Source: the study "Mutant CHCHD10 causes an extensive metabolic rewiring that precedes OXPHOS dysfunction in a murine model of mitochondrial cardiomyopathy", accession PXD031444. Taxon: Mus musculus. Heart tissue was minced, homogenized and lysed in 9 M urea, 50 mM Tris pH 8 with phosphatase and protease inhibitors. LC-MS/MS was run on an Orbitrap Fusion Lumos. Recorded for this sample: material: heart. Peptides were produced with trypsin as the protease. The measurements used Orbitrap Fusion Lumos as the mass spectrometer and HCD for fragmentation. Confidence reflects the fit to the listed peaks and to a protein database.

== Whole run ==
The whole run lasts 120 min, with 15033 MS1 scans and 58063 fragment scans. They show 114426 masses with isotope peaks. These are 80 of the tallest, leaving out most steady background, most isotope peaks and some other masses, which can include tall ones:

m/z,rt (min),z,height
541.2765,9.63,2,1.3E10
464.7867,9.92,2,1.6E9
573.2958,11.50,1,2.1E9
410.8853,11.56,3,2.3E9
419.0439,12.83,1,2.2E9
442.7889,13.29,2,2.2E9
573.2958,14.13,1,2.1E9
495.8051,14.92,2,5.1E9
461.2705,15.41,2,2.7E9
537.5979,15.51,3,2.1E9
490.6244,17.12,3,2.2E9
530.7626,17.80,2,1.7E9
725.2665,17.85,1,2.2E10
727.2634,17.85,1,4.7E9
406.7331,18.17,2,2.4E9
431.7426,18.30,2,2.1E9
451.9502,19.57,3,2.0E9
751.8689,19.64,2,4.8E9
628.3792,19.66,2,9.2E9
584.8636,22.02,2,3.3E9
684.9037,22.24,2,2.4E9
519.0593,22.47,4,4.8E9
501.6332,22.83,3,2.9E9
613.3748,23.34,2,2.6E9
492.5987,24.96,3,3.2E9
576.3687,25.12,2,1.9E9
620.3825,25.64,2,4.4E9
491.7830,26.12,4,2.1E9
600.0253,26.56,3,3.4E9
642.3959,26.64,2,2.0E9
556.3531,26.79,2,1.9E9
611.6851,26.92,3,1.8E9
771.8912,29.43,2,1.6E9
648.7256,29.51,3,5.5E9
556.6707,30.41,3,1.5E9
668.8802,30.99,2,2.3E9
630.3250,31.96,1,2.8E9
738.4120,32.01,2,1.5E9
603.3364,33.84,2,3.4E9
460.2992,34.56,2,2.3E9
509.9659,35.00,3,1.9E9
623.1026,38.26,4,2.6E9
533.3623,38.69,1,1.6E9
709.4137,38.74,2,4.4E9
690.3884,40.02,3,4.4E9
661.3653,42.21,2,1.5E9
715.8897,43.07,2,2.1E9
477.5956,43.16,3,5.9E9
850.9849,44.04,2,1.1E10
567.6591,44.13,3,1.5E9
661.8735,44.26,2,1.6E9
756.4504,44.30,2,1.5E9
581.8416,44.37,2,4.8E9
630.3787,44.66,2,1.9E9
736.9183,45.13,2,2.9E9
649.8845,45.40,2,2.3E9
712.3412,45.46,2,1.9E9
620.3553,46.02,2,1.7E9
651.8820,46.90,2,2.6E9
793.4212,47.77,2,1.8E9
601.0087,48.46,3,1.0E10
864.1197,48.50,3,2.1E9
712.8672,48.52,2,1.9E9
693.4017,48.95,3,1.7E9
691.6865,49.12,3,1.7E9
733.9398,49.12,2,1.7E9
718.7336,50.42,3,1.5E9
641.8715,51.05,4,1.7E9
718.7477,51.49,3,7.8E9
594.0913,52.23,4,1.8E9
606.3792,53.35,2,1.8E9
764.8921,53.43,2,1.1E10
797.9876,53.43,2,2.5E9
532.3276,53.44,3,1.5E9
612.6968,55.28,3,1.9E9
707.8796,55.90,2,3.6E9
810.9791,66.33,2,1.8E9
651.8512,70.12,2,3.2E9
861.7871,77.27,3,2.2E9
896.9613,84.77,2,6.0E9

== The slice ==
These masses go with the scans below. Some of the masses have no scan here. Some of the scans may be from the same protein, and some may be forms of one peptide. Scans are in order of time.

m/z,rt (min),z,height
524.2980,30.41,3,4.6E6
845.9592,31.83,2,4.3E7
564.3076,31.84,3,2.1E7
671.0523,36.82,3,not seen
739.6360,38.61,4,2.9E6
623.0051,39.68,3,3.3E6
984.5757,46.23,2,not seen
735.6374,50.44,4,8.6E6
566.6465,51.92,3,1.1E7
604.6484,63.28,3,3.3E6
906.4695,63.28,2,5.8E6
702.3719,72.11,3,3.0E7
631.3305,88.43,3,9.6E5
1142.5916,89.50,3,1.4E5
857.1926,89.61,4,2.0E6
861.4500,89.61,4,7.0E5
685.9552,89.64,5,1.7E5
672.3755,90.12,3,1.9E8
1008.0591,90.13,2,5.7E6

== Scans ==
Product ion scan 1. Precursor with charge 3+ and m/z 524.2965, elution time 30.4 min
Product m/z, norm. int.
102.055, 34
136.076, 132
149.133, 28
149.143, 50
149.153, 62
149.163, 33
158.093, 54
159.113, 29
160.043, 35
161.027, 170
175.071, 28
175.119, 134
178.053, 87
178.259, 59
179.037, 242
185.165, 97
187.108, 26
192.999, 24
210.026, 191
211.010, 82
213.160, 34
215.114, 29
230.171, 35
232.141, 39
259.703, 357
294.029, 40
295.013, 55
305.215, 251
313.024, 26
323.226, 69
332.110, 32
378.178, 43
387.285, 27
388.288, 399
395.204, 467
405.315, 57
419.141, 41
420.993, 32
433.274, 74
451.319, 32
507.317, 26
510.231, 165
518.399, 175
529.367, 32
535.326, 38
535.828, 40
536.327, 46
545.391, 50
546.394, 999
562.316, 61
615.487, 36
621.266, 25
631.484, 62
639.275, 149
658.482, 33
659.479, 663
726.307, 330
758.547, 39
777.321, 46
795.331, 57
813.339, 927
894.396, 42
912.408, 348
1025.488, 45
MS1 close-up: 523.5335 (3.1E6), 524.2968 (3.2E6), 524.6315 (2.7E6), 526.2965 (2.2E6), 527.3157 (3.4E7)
Best candidate: K(tmtpro)LLVSSEDYGR 75%; else (tmtpro)-KLLVSSEDYGR 20%
Too few site-determining ions to place the modification firmly.
Annotated peaks, assuming the first: {"102.055": "imm E", "136.076": "imm Y", "158.093": "y1-NH3", "159.113": "internal-VS-CO", "175.071": "internal-SS", "175.119": "y1", "185.165": "internal-LV-CO", "187.108": "internal-VS", "213.160": "internal-LV", "215.114": "y2-NH3", "232.141": "y2", "305.215": "cleaved tag", "332.110": "internal-SED", "378.178": "y3-NH3", "395.204": "y3", "405.315": "a1", "419.141": "internal-SSED", "510.231": "y4", "518.399": "a2", "529.367": "b2-NH3", "546.394": "b2", "621.266": "y5-H2O", "631.484": "a3", "639.275": "y5", "659.479": "b3", "726.307": "y6", "758.547": "b4", "795.331": "y7-H2O", "813.339": "y7", "894.396": "y8-H2O", "912.408": "y8", "1025.488": "y9"}

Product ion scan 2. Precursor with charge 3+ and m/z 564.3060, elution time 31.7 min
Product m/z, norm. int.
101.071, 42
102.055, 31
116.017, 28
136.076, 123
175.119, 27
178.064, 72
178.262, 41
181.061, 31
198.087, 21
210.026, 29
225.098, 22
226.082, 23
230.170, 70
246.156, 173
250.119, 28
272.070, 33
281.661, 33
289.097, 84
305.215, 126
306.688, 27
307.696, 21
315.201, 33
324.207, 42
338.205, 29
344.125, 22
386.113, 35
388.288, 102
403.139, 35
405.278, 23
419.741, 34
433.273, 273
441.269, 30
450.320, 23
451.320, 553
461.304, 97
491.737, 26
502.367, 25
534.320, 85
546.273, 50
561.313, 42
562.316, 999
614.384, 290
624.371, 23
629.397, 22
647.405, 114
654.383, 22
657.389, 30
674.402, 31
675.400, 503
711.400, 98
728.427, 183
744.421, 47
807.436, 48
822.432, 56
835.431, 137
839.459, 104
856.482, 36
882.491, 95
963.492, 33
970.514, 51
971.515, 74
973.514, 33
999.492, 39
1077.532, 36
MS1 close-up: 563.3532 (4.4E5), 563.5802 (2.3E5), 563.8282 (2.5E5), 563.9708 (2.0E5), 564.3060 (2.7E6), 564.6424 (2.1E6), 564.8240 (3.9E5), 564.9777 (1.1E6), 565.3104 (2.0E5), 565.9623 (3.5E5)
Best candidate: (tmtpro)-QEIC(cam)QNYK(tmtpro) 99%
Annotated peaks: {"101.071": "imm Q", "102.055": "imm E", "136.076": "imm Y", "289.097": "internal-C(cam)Q", "305.215": "cleaved tag", "307.696": "y2(2+)", "403.139": "internal-C(cam)QN", "405.278": "a1", "433.273": "b1", "451.320": "y1", "534.320": "a2", "562.316": "b2", "614.384": "y2", "647.405": "a3", "657.389": "b3-H2O", "675.400": "b3", "711.400": "y3-NH3", "728.427": "y3", "807.436": "a4", "835.431": "b4", "839.459": "y4-NH3", "856.482": "y4", "963.492": "b5", "999.492": "y5-NH3", "1077.532": "b6"}

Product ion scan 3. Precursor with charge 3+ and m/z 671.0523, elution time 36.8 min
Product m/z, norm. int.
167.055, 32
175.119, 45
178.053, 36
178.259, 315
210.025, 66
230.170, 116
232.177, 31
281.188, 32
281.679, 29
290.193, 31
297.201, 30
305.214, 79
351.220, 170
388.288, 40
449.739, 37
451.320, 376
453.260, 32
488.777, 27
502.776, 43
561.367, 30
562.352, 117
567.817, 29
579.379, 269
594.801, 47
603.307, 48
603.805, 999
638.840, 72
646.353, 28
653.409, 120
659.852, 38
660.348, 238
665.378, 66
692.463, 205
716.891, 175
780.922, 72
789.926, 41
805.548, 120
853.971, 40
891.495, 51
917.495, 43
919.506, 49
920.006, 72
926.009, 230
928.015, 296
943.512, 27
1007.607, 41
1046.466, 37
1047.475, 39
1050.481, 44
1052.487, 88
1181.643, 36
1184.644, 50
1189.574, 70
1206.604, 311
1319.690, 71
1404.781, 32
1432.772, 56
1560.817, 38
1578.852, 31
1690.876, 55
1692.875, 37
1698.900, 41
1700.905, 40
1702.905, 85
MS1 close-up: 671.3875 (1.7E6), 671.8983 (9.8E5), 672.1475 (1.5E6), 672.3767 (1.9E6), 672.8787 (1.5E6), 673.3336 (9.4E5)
Best candidate: (tmtpro)-QRENTASDILQK(tmtpro) 99%
Annotated peaks: {"281.679": "y2-NH3(2+)", "290.193": "y2(2+)", "305.214": "cleaved tag", "451.320": "y1", "502.776": "b6(2+)", "561.367": "y2-H2O", "562.352": "y2-NH3", "579.379": "y2", "594.801": "b8-H2O(2+)", "603.805": "b8(2+)", "660.348": "b9(2+)", "665.378": "prec-NH3(3+)", "692.463": "y3", "716.891": "b10(2+)", "780.922": "b11(2+)", "805.548": "y4", "1007.607": "y6", "1189.574": "b8-NH3", "1206.604": "b8", "1319.690": "b9", "1404.781": "a10", "1432.772": "b10", "1560.817": "b11"}

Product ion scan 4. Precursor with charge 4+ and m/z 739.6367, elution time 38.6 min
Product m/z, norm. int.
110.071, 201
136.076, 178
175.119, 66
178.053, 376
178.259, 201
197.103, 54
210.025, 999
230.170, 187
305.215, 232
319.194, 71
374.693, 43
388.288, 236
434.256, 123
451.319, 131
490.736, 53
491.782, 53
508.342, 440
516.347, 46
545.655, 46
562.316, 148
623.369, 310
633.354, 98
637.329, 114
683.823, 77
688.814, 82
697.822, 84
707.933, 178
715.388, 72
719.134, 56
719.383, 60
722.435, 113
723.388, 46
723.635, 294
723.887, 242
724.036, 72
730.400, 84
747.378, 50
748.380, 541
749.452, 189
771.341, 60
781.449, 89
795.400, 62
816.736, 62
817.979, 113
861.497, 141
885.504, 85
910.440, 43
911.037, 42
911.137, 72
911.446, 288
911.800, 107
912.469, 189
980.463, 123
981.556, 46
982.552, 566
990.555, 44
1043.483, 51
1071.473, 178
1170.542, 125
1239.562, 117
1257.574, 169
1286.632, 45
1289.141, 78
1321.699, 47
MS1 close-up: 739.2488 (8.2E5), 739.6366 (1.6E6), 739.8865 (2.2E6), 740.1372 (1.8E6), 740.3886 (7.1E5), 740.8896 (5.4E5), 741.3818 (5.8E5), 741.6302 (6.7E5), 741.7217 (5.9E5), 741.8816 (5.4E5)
Best candidate: (tmtpro)-EQADYC(cam)VSHM(ox)K(tmtpro)PYVDGK(tmtpro) 99%
Annotated peaks: {"110.071": "imm H", "136.076": "imm Y", "305.215": "cleaved tag", "434.256": "b1", "451.319": "y1", "491.782": "y6(2+)", "508.342": "y2", "562.316": "b2", "623.369": "y3", "633.354": "b3", "688.814": "b9-H2O(2+)", "697.822": "b9(2+)", "707.933": "y7(2+)", "722.435": "y4", "723.635": "prec-CH4SO(4+)", "723.887": "prec-CH4SO(4+) M+1", "748.380": "b4", "749.452": "y8-CH4SO(2+)", "771.341": "b10(2+)", "781.449": "y8(2+)", "816.736": "b15(3+)", "885.504": "y5", "911.446": "b5", "982.552": "y6", "1043.483": "a6", "1071.473": "b6", "1170.542": "b7", "1239.562": "b8-H2O", "1257.574": "b8"}

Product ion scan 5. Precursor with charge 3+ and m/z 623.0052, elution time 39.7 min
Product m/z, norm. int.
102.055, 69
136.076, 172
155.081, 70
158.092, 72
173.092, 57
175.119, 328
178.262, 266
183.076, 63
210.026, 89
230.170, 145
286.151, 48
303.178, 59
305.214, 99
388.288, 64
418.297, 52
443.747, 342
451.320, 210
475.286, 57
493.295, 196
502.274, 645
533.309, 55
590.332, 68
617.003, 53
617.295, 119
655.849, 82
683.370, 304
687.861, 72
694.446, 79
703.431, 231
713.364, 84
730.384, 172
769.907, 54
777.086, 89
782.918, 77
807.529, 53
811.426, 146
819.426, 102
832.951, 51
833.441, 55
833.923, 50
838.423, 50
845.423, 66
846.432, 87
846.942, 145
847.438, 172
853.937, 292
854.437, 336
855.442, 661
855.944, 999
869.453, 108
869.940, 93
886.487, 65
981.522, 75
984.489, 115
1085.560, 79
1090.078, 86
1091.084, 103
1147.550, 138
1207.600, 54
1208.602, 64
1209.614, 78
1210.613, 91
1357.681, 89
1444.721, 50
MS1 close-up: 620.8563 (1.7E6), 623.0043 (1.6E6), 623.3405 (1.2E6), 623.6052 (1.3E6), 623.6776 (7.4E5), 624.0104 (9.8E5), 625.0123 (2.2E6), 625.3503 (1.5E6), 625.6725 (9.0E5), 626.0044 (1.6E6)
Best candidate: (tmtpro)-TSPLYDRLDAQGAR 99%
Annotated peaks: {"136.076": "imm Y", "158.092": "y1-NH3", "175.119": "y1", "286.151": "y3-NH3", "303.178": "y3", "305.214": "cleaved tag", "443.747": "y8(2+)", "475.286": "b2-H2O", "493.295": "b2", "502.274": "y5", "617.003": "prec-H2O(3+)", "617.295": "y6", "683.370": "b9(2+)", "687.861": "y12(2+)", "703.431": "b4", "713.364": "y7-NH3", "730.384": "y7", "782.918": "b11(2+)", "811.426": "b12(2+)", "846.942": "b13(2+)", "847.438": "b13(2+) M+1", "869.453": "y8-NH3", "886.487": "y8", "981.522": "b6", "984.489": "y9-NH3", "1147.550": "y10-NH3", "1357.681": "y12-NH3", "1444.721": "y13-NH3"}

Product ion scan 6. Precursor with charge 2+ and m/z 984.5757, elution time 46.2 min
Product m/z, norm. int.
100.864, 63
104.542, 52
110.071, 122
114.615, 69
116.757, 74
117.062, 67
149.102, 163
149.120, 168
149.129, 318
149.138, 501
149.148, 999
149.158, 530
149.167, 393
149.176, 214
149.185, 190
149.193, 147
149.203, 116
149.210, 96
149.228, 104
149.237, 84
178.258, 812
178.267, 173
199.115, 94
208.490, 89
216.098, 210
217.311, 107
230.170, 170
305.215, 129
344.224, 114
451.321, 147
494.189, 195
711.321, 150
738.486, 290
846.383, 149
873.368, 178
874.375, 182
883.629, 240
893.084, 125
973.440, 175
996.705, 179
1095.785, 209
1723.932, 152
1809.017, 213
Best candidate: TNYDIEHVIK(tmtpro)K(tmtpro) 99%
Annotated peaks: {"110.071": "imm H", "216.098": "b2", "305.215": "cleaved tag", "451.321": "y1", "494.189": "b4", "873.368": "b7", "874.375": "b7 M+1", "883.629": "y2", "996.705": "y3", "1095.785": "y4"}

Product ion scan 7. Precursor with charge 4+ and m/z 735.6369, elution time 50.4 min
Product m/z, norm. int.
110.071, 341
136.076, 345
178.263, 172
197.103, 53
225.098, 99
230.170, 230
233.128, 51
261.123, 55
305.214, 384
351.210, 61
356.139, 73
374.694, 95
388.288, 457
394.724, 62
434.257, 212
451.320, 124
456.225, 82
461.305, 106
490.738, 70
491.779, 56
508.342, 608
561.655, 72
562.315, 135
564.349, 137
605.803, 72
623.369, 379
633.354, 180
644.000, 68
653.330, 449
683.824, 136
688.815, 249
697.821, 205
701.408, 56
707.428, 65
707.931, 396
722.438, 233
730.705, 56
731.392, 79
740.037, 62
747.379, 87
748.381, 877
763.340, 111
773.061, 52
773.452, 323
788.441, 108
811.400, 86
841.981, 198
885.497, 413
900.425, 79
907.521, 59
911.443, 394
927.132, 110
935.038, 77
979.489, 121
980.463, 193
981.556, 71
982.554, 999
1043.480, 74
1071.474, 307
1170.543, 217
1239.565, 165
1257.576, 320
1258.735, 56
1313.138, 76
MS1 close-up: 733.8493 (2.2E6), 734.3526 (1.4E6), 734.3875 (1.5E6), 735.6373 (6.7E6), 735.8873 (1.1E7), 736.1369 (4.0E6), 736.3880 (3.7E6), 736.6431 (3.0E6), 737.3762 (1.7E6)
Relative to scan 4, the neutral mass is about 16.00 Da lighter. Shared peaks include scan 4's y1, y2, y3, y4, y5, y6, y6(2+) and y7(2+). Moved by the same mass, divided by the ion's charge: scan 4's b10(2+) to 763.340, b15(3+) to 811.400, y8(2+) to 773.452.
Best candidate: (tmtpro)-EQADYC(cam)VSHMK(tmtpro)PYVDGK(tmtpro) 99%
Annotated peaks: {"110.071": "imm H", "136.076": "imm Y", "197.103": "internal-SH-CO", "225.098": "internal-SH", "233.128": "internal-PY-CO", "261.123": "internal-PY", "305.214": "cleaved tag", "356.139": "internal-SHM", "434.257": "b1", "451.320": "y1", "491.779": "y6(2+)", "508.342": "y2", "561.655": "y9(3+)", "562.315": "b2", "564.349": "internal-MK(tmtpro)", "623.369": "y3", "633.354": "b3", "653.330": "b11(3+)", "688.815": "b9-H2O(2+)", "697.821": "b9(2+)", "701.408": "internal-HMK(tmtpro)", "707.931": "y7(2+)", "722.438": "y4", "731.392": "y13(3+)", "740.037": "b13(3+)", "748.381": "b4", "763.340": "b10(2+)", "773.061": "b14(3+)", "773.452": "y8(2+)", "788.441": "internal-SHMK(tmtpro)", "811.400": "b15(3+)", "841.981": "y9(2+)", "885.497": "y5", "911.443": "b5", "935.038": "y11(2+)", "979.489": "b11(2+)", "982.554": "y6", "1043.480": "a6", "1071.474": "b6", "1170.543": "b7", "1239.565": "b8-H2O", "1257.576": "b8"}

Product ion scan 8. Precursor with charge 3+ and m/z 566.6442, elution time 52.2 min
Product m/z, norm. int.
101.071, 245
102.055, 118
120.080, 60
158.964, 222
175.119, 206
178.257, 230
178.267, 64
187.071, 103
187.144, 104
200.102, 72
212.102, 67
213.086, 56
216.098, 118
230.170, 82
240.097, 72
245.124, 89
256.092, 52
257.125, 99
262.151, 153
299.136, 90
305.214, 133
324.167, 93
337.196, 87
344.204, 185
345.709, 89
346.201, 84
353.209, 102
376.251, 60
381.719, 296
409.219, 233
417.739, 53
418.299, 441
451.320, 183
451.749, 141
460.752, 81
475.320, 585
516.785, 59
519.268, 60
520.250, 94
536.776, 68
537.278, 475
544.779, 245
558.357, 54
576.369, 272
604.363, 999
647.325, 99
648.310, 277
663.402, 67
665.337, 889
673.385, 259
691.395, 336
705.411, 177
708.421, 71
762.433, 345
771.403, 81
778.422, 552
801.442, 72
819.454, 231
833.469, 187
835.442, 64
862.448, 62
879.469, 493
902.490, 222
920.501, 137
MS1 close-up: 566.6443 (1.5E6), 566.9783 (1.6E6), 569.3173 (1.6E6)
Best candidate: (tmtpro)-LGESQTLQQFSR 99%
Annotated peaks: {"101.071": "imm Q", "102.055": "imm E", "120.080": "imm F", "175.119": "y1", "187.071": "internal-GE", "216.098": "internal-SQ", "245.124": "y2-NH3", "257.125": "internal-QQ", "262.151": "y2", "305.214": "cleaved tag", "324.167": "y5-H2O(2+)", "409.219": "y3", "418.299": "b1", "475.320": "b2", "519.268": "y4-H2O", "520.250": "y4-NH3", "537.278": "y4", "576.369": "a3", "604.363": "b3", "647.325": "y5-H2O", "648.310": "y5-NH3", "663.402": "a4", "665.337": "y5", "673.385": "b4-H2O", "691.395": "b4", "778.422": "y6", "801.442": "b5-H2O", "819.454": "b5", "862.448": "y7-NH3", "879.469": "y7", "902.490": "b6-H2O", "920.501": "b6"}

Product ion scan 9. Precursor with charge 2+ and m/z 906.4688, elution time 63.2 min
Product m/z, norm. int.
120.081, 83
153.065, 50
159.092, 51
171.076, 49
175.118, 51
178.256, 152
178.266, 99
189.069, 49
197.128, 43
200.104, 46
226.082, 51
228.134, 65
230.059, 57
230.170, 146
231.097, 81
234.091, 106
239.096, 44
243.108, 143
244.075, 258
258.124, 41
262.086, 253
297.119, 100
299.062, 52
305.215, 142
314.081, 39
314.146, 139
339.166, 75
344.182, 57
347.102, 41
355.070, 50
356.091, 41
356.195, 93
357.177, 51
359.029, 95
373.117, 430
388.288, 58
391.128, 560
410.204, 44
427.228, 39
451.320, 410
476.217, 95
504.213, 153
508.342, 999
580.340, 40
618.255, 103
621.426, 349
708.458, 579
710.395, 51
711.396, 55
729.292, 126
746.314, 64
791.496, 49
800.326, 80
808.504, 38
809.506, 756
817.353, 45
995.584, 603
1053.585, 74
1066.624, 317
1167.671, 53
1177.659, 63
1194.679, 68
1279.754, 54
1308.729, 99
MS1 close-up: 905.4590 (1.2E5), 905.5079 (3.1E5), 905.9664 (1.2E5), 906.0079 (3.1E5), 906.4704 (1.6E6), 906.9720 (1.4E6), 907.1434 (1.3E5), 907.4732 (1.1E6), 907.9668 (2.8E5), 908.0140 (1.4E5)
Best candidate: C(cam)TELNQAWTSLGK(tmtpro) 99%
Annotated peaks: {"159.092": "imm W", "200.104": "internal-QA", "228.134": "internal-LN", "231.097": "internal-TE", "234.091": "a2", "243.108": "internal-NQ", "244.075": "b2-H2O", "258.124": "internal-AW", "262.086": "b2", "305.215": "cleaved tag", "314.146": "internal-NQA", "339.166": "internal-ELN-H2O", "344.182": "internal-TEL", "356.195": "internal-LNQ", "357.177": "internal-ELN", "373.117": "b3-H2O", "391.128": "b3", "427.228": "internal-LNQA", "451.320": "y1", "476.217": "a4", "504.213": "b4", "508.342": "y2", "618.255": "b5", "621.426": "y3", "708.458": "y4", "729.292": "b6-NH3", "746.314": "b6", "791.496": "y5-H2O", "800.326": "b7-NH3", "809.506": "y5", "817.353": "b7", "995.584": "y6", "1066.624": "y7", "1177.659": "y8-NH3", "1194.679": "y8", "1308.729": "y9"}

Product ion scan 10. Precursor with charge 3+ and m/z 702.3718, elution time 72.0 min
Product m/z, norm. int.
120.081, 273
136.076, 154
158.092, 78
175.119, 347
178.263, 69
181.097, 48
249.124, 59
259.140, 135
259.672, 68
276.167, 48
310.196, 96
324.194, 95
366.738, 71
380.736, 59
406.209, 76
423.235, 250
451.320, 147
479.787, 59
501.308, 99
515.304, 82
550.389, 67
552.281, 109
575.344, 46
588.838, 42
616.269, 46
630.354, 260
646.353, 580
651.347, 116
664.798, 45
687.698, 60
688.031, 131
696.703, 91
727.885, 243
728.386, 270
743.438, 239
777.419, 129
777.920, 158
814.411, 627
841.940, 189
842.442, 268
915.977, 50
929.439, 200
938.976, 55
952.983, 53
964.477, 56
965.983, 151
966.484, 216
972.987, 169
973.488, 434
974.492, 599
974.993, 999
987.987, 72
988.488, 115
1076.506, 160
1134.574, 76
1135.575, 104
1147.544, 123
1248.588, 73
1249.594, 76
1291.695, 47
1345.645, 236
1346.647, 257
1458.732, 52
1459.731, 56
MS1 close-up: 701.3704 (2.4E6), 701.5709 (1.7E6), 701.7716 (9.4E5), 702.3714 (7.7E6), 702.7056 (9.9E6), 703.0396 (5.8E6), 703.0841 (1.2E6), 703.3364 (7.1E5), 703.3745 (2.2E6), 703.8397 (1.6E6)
Best candidate: (tmtpro)-GRELPTAFDYVEFTR 99%
Annotated peaks: {"120.081": "imm F", "136.076": "imm Y", "158.092": "y1-NH3", "175.119": "y1", "249.124": "internal-FT", "259.140": "y2-NH3", "259.672": "b2(2+)", "276.167": "y2", "324.194": "b3(2+)", "380.736": "b4(2+)", "406.209": "y3-NH3", "423.235": "y3", "479.787": "b6(2+)", "501.308": "b2-NH3", "515.304": "b7(2+)", "552.281": "y4", "588.838": "b8(2+)", "630.354": "b3-NH3", "646.353": "b9(2+)", "651.347": "y5", "696.703": "prec-NH3(3+)", "727.885": "b10(2+)", "728.386": "b10(2+) M+1", "743.438": "b4-NH3", "777.419": "b11(2+)", "777.920": "b11(2+) M+1", "814.411": "y6", "841.940": "b12(2+)", "842.442": "b12(2+) M+1", "929.439": "y7", "1076.506": "y8", "1147.544": "y9", "1248.588": "y10", "1249.594": "y10 M+1", "1291.695": "b9", "1345.645": "y11", "1346.647": "y11 M+1", "1458.732": "y12", "1459.731": "y12 M+1"}

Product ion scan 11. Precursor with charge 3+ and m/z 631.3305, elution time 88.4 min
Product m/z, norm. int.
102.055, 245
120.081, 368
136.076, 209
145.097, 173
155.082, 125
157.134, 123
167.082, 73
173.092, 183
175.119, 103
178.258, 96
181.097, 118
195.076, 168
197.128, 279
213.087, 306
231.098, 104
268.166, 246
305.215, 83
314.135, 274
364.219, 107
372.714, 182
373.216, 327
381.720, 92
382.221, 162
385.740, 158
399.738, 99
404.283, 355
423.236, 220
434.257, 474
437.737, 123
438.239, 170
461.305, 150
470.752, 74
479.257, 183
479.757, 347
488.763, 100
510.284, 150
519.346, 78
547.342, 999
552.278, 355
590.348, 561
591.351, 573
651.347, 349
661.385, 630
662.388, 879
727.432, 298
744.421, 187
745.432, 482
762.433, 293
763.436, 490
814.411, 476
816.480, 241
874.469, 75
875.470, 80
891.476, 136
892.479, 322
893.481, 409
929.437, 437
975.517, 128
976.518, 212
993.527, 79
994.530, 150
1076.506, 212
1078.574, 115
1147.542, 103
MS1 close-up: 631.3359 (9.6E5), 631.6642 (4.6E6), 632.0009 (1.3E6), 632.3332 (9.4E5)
Compared with scan 10, the neutral mass is about 213.12 Da lighter. Shared peaks include scan 10's y1, y3, y4, y5, y6, y7, y8 and y9. Shifted by that mass: that scan's b9 to 1078.574 (b7 here).
Best candidate: (tmtpro)-ELPTAFDYVEFTR 99%
Annotated peaks: {"102.055": "imm E", "120.081": "imm F", "136.076": "imm Y", "175.119": "y1", "305.215": "cleaved tag", "423.236": "y3", "434.257": "b1", "519.346": "a2", "547.342": "b2", "552.278": "y4", "651.347": "y5", "727.432": "b4-H2O", "814.411": "y6", "816.480": "b5", "929.437": "y7", "1076.506": "y8", "1078.574": "b7", "1147.542": "y9"}

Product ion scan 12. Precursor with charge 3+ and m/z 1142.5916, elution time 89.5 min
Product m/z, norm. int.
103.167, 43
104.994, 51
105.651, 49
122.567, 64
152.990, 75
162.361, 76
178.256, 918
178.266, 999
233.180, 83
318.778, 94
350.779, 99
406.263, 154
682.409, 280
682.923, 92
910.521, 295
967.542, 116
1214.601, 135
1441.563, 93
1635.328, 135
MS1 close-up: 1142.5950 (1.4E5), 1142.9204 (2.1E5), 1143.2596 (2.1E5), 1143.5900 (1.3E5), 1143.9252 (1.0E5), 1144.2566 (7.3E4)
Best candidate: (tmtpro)-TYLLDGSC(cam)MVEESGTLESQLEATK(tmtpro)R 60%
Annotated peaks: {"406.263": "b1", "682.409": "b3", "910.521": "b5", "967.542": "b6", "1214.601": "b8"}

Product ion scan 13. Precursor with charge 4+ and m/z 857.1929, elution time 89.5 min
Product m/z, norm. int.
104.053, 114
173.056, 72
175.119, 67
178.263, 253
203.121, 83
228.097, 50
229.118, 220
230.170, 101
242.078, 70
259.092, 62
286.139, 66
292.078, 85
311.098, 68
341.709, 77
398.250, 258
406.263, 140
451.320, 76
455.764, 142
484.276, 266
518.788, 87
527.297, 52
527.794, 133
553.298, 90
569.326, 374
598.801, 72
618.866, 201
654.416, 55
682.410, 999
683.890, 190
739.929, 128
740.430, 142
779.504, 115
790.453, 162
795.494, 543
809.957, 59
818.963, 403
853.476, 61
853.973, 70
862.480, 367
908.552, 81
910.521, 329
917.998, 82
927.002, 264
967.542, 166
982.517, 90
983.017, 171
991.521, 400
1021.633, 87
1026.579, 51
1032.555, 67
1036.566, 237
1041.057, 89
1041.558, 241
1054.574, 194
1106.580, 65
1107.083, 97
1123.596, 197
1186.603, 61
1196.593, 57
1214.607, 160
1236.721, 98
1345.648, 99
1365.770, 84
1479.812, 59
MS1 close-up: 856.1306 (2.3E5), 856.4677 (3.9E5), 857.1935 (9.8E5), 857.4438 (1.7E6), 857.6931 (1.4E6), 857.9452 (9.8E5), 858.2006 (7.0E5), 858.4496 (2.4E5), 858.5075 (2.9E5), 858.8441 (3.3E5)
Best candidate: (tmtpro)-TYLLDGSC(cam)MVEESGTLESQLEATK(tmtpro)R 99%
Annotated peaks: {"104.053": "imm M", "173.056": "internal-DG", "175.119": "y1", "229.118": "internal-LD", "259.092": "internal-EE", "286.139": "internal-LDG", "292.078": "internal-C(cam)M", "406.263": "b1", "569.326": "b2", "618.866": "y8(2+)", "654.416": "a3", "682.410": "b3", "739.929": "y10(2+)", "740.430": "y10(2+) M+1", "779.504": "y4", "790.453": "y11(2+)", "795.494": "b4", "809.957": "y12-H2O(2+)", "818.963": "y12(2+)", "853.476": "y13-H2O(2+)", "853.973": "y13-NH3(2+)", "862.480": "y13(2+)", "908.552": "y5", "910.521": "b5", "917.998": "y14-H2O(2+)", "927.002": "y14(2+)", "967.542": "b6", "982.517": "y15-H2O(2+)", "983.017": "y15-NH3(2+)", "991.521": "y15(2+)", "1021.633": "y6", "1026.579": "a7", "1036.566": "b7-H2O", "1041.057": "y16(2+)", "1054.574": "b7", "1106.580": "y17(2+)", "1107.083": "y17(2+) M+1", "1186.603": "y18(2+)", "1196.593": "b8-H2O", "1214.607": "b8", "1236.721": "y8", "1345.648": "b9", "1365.770": "y9"}

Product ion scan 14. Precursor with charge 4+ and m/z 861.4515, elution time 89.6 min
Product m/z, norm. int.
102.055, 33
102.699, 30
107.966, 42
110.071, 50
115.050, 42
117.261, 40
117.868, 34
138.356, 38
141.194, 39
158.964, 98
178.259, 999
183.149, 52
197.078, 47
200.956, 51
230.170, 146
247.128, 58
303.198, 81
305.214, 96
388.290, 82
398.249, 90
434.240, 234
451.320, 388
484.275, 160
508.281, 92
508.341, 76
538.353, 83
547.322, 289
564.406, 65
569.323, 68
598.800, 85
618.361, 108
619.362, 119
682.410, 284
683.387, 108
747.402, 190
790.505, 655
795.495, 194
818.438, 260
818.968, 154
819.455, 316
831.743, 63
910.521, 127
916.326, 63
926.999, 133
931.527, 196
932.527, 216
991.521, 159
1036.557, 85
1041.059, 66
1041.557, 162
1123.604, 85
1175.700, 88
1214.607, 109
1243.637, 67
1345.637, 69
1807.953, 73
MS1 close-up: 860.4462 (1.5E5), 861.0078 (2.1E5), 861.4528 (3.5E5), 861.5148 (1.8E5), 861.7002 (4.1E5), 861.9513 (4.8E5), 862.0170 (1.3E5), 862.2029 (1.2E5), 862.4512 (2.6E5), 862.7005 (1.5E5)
Best candidate: (tmtpro)-TYLLDGSC(cam)M(ox)VEESGTLESQLEATK(tmtpro)R at M+1 90%
Annotated peaks: {"102.055": "imm E", "305.214": "cleaved tag", "569.323": "b2", "682.410": "b3", "683.387": "y9(2+)", "795.495": "b4", "818.968": "y12(2+)", "910.521": "b5", "926.999": "y14(2+)", "991.521": "y15(2+)", "1036.557": "b7-H2O", "1041.059": "y16(2+)", "1041.557": "y16(2+) M+1", "1214.607": "b8"}

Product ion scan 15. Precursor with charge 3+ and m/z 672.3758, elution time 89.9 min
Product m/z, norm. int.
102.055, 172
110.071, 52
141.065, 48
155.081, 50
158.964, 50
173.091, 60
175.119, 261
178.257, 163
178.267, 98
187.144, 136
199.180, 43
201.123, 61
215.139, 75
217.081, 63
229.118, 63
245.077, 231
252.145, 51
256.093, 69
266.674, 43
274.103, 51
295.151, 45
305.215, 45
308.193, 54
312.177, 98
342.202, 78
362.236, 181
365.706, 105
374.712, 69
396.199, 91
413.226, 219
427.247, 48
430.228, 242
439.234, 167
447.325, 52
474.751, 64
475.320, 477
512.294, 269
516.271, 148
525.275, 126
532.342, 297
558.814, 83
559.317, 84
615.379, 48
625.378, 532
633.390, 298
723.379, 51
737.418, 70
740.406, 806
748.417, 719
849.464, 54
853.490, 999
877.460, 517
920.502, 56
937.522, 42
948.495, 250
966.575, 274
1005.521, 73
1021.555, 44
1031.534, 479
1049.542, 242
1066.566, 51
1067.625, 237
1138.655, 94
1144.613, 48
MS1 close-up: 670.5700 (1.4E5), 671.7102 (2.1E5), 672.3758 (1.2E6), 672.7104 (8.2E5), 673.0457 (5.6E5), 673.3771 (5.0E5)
Best candidate: (tmtpro)-GIGTDEATIIDIVTHR 99%
Annotated peaks: {"102.055": "imm E", "110.071": "imm H", "155.081": "internal-AT-H2O", "173.091": "internal-AT", "175.119": "y1", "187.144": "internal-TI-CO", "201.123": "internal-VT", "215.139": "internal-TI", "217.081": "internal-TD", "229.118": "internal-ID", "245.077": "internal-DE", "256.093": "internal-GTD-H2O", "274.103": "internal-GTD", "295.151": "y2-NH3", "305.215": "cleaved tag", "312.177": "y2", "342.202": "internal-IID", "362.236": "b1", "396.199": "y3-NH3", "413.226": "y3", "427.247": "y7(2+)", "447.325": "a2", "475.320": "b2", "512.294": "y4", "532.342": "b3", "615.379": "b4-H2O", "625.378": "y5", "633.390": "b4", "723.379": "y6-NH3", "740.406": "y6", "748.417": "b5", "849.464": "a6", "853.490": "y7", "877.460": "b6", "920.502": "a7", "948.495": "b7", "966.575": "y8", "1021.555": "a8", "1031.534": "b8-H2O", "1049.542": "b8", "1067.625": "y9", "1138.655": "y10", "1144.613": "b9-H2O"}

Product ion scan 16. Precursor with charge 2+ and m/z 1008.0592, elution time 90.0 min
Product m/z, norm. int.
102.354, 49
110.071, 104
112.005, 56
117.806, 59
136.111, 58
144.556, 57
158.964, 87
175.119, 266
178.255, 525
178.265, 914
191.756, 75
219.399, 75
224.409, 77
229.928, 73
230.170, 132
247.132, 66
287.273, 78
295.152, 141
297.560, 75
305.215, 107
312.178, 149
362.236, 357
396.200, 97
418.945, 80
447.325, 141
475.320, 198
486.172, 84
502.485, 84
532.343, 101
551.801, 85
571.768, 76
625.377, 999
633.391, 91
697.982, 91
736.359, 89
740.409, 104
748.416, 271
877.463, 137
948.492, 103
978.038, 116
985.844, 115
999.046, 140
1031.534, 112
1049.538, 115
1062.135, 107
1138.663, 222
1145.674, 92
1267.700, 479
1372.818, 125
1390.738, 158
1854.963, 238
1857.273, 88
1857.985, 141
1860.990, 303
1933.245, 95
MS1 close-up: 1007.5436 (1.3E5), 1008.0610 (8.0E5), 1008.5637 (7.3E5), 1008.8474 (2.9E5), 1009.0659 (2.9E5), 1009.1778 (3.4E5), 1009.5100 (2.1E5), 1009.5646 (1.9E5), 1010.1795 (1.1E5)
Same neutral mass as scan 15, at another charge and at about the same time. Shared peaks include that scan's b6, b7, b8, y1, y2, y5, y6 and y10.
Best candidate: (tmtpro)-GIGTDEATIIDIVTHR 99%
Annotated peaks: {"110.071": "imm H", "175.119": "y1", "295.152": "y2-NH3", "305.215": "cleaved tag", "312.178": "y2", "362.236": "b1", "396.200": "y3-NH3", "447.325": "a2", "475.320": "b2", "532.343": "b3", "625.377": "y5", "633.391": "b4", "740.409": "y6", "748.416": "b5", "877.463": "b6", "948.492": "b7", "999.046": "prec-H2O(2+)", "1031.534": "b8-H2O", "1049.538": "b8", "1138.663": "y10", "1267.700": "y11", "1390.738": "b11"}

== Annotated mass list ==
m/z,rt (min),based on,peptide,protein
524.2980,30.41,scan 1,K(tmtpro)LLVSSEDYGR (site uncertain),Sptan1
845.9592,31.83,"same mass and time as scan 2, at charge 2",(tmtpro)-QEIC(cam)QNYK(tmtpro),Anxa6
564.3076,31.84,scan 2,(tmtpro)-QEIC(cam)QNYK(tmtpro),Anxa6
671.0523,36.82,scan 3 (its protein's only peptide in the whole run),(tmtpro)-QRENTASDILQK(tmtpro),Dnajc11 (rests on one peptide)
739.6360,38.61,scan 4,(tmtpro)-EQADYC(cam)VSHM(ox)K(tmtpro)PYVDGK(tmtpro),Sptan1
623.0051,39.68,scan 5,(tmtpro)-TSPLYDRLDAQGAR,Pdpr
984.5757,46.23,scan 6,TNYDIEHVIK(tmtpro)K(tmtpro),Anxa6
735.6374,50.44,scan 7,(tmtpro)-EQADYC(cam)VSHMK(tmtpro)PYVDGK(tmtpro),Sptan1
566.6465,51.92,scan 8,(tmtpro)-LGESQTLQQFSR,Sptan1
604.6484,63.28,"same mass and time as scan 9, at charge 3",C(cam)TELNQAWTSLGK(tmtpro),Sptan1
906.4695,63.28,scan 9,C(cam)TELNQAWTSLGK(tmtpro),Sptan1
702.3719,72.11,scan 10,(tmtpro)-GRELPTAFDYVEFTR,Sptan1
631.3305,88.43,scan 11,(tmtpro)-ELPTAFDYVEFTR,Sptan1
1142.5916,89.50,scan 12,(tmtpro)-TYLLDGSC(cam)MVEESGTLESQLEATK(tmtpro)R (uncertain),"Sptan1, if the peptide is right"
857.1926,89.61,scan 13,(tmtpro)-TYLLDGSC(cam)MVEESGTLESQLEATK(tmtpro)R,Sptan1
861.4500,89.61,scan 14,(tmtpro)-TYLLDGSC(cam)M(ox)VEESGTLESQLEATK(tmtpro)R at M+1,Sptan1
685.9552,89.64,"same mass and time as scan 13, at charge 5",(tmtpro)-TYLLDGSC(cam)MVEESGTLESQLEATK(tmtpro)R,Sptan1
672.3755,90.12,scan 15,(tmtpro)-GIGTDEATIIDIVTHR,Anxa6
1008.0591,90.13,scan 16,(tmtpro)-GIGTDEATIIDIVTHR,Anxa6

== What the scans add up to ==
- Scans 1, 4, 7, 8, 9, 10, 11, 13 and 14: 7 peptides of Spectrin alpha chain, non-erythrocytic 1 (Sptan1, P16546). These scans cover residues 1314-1326, 1547-1558, 1784-1794, 2226-2250 and 2436-2467 of its 2472 residues. Scan 12 may belong here too.
- Scans 2, 6, 15 and 16: 3 peptides of Annexin A6 (Anxa6, P14824). These scans cover residues 56-63, 378-393 and 570-580 of its 673 residues.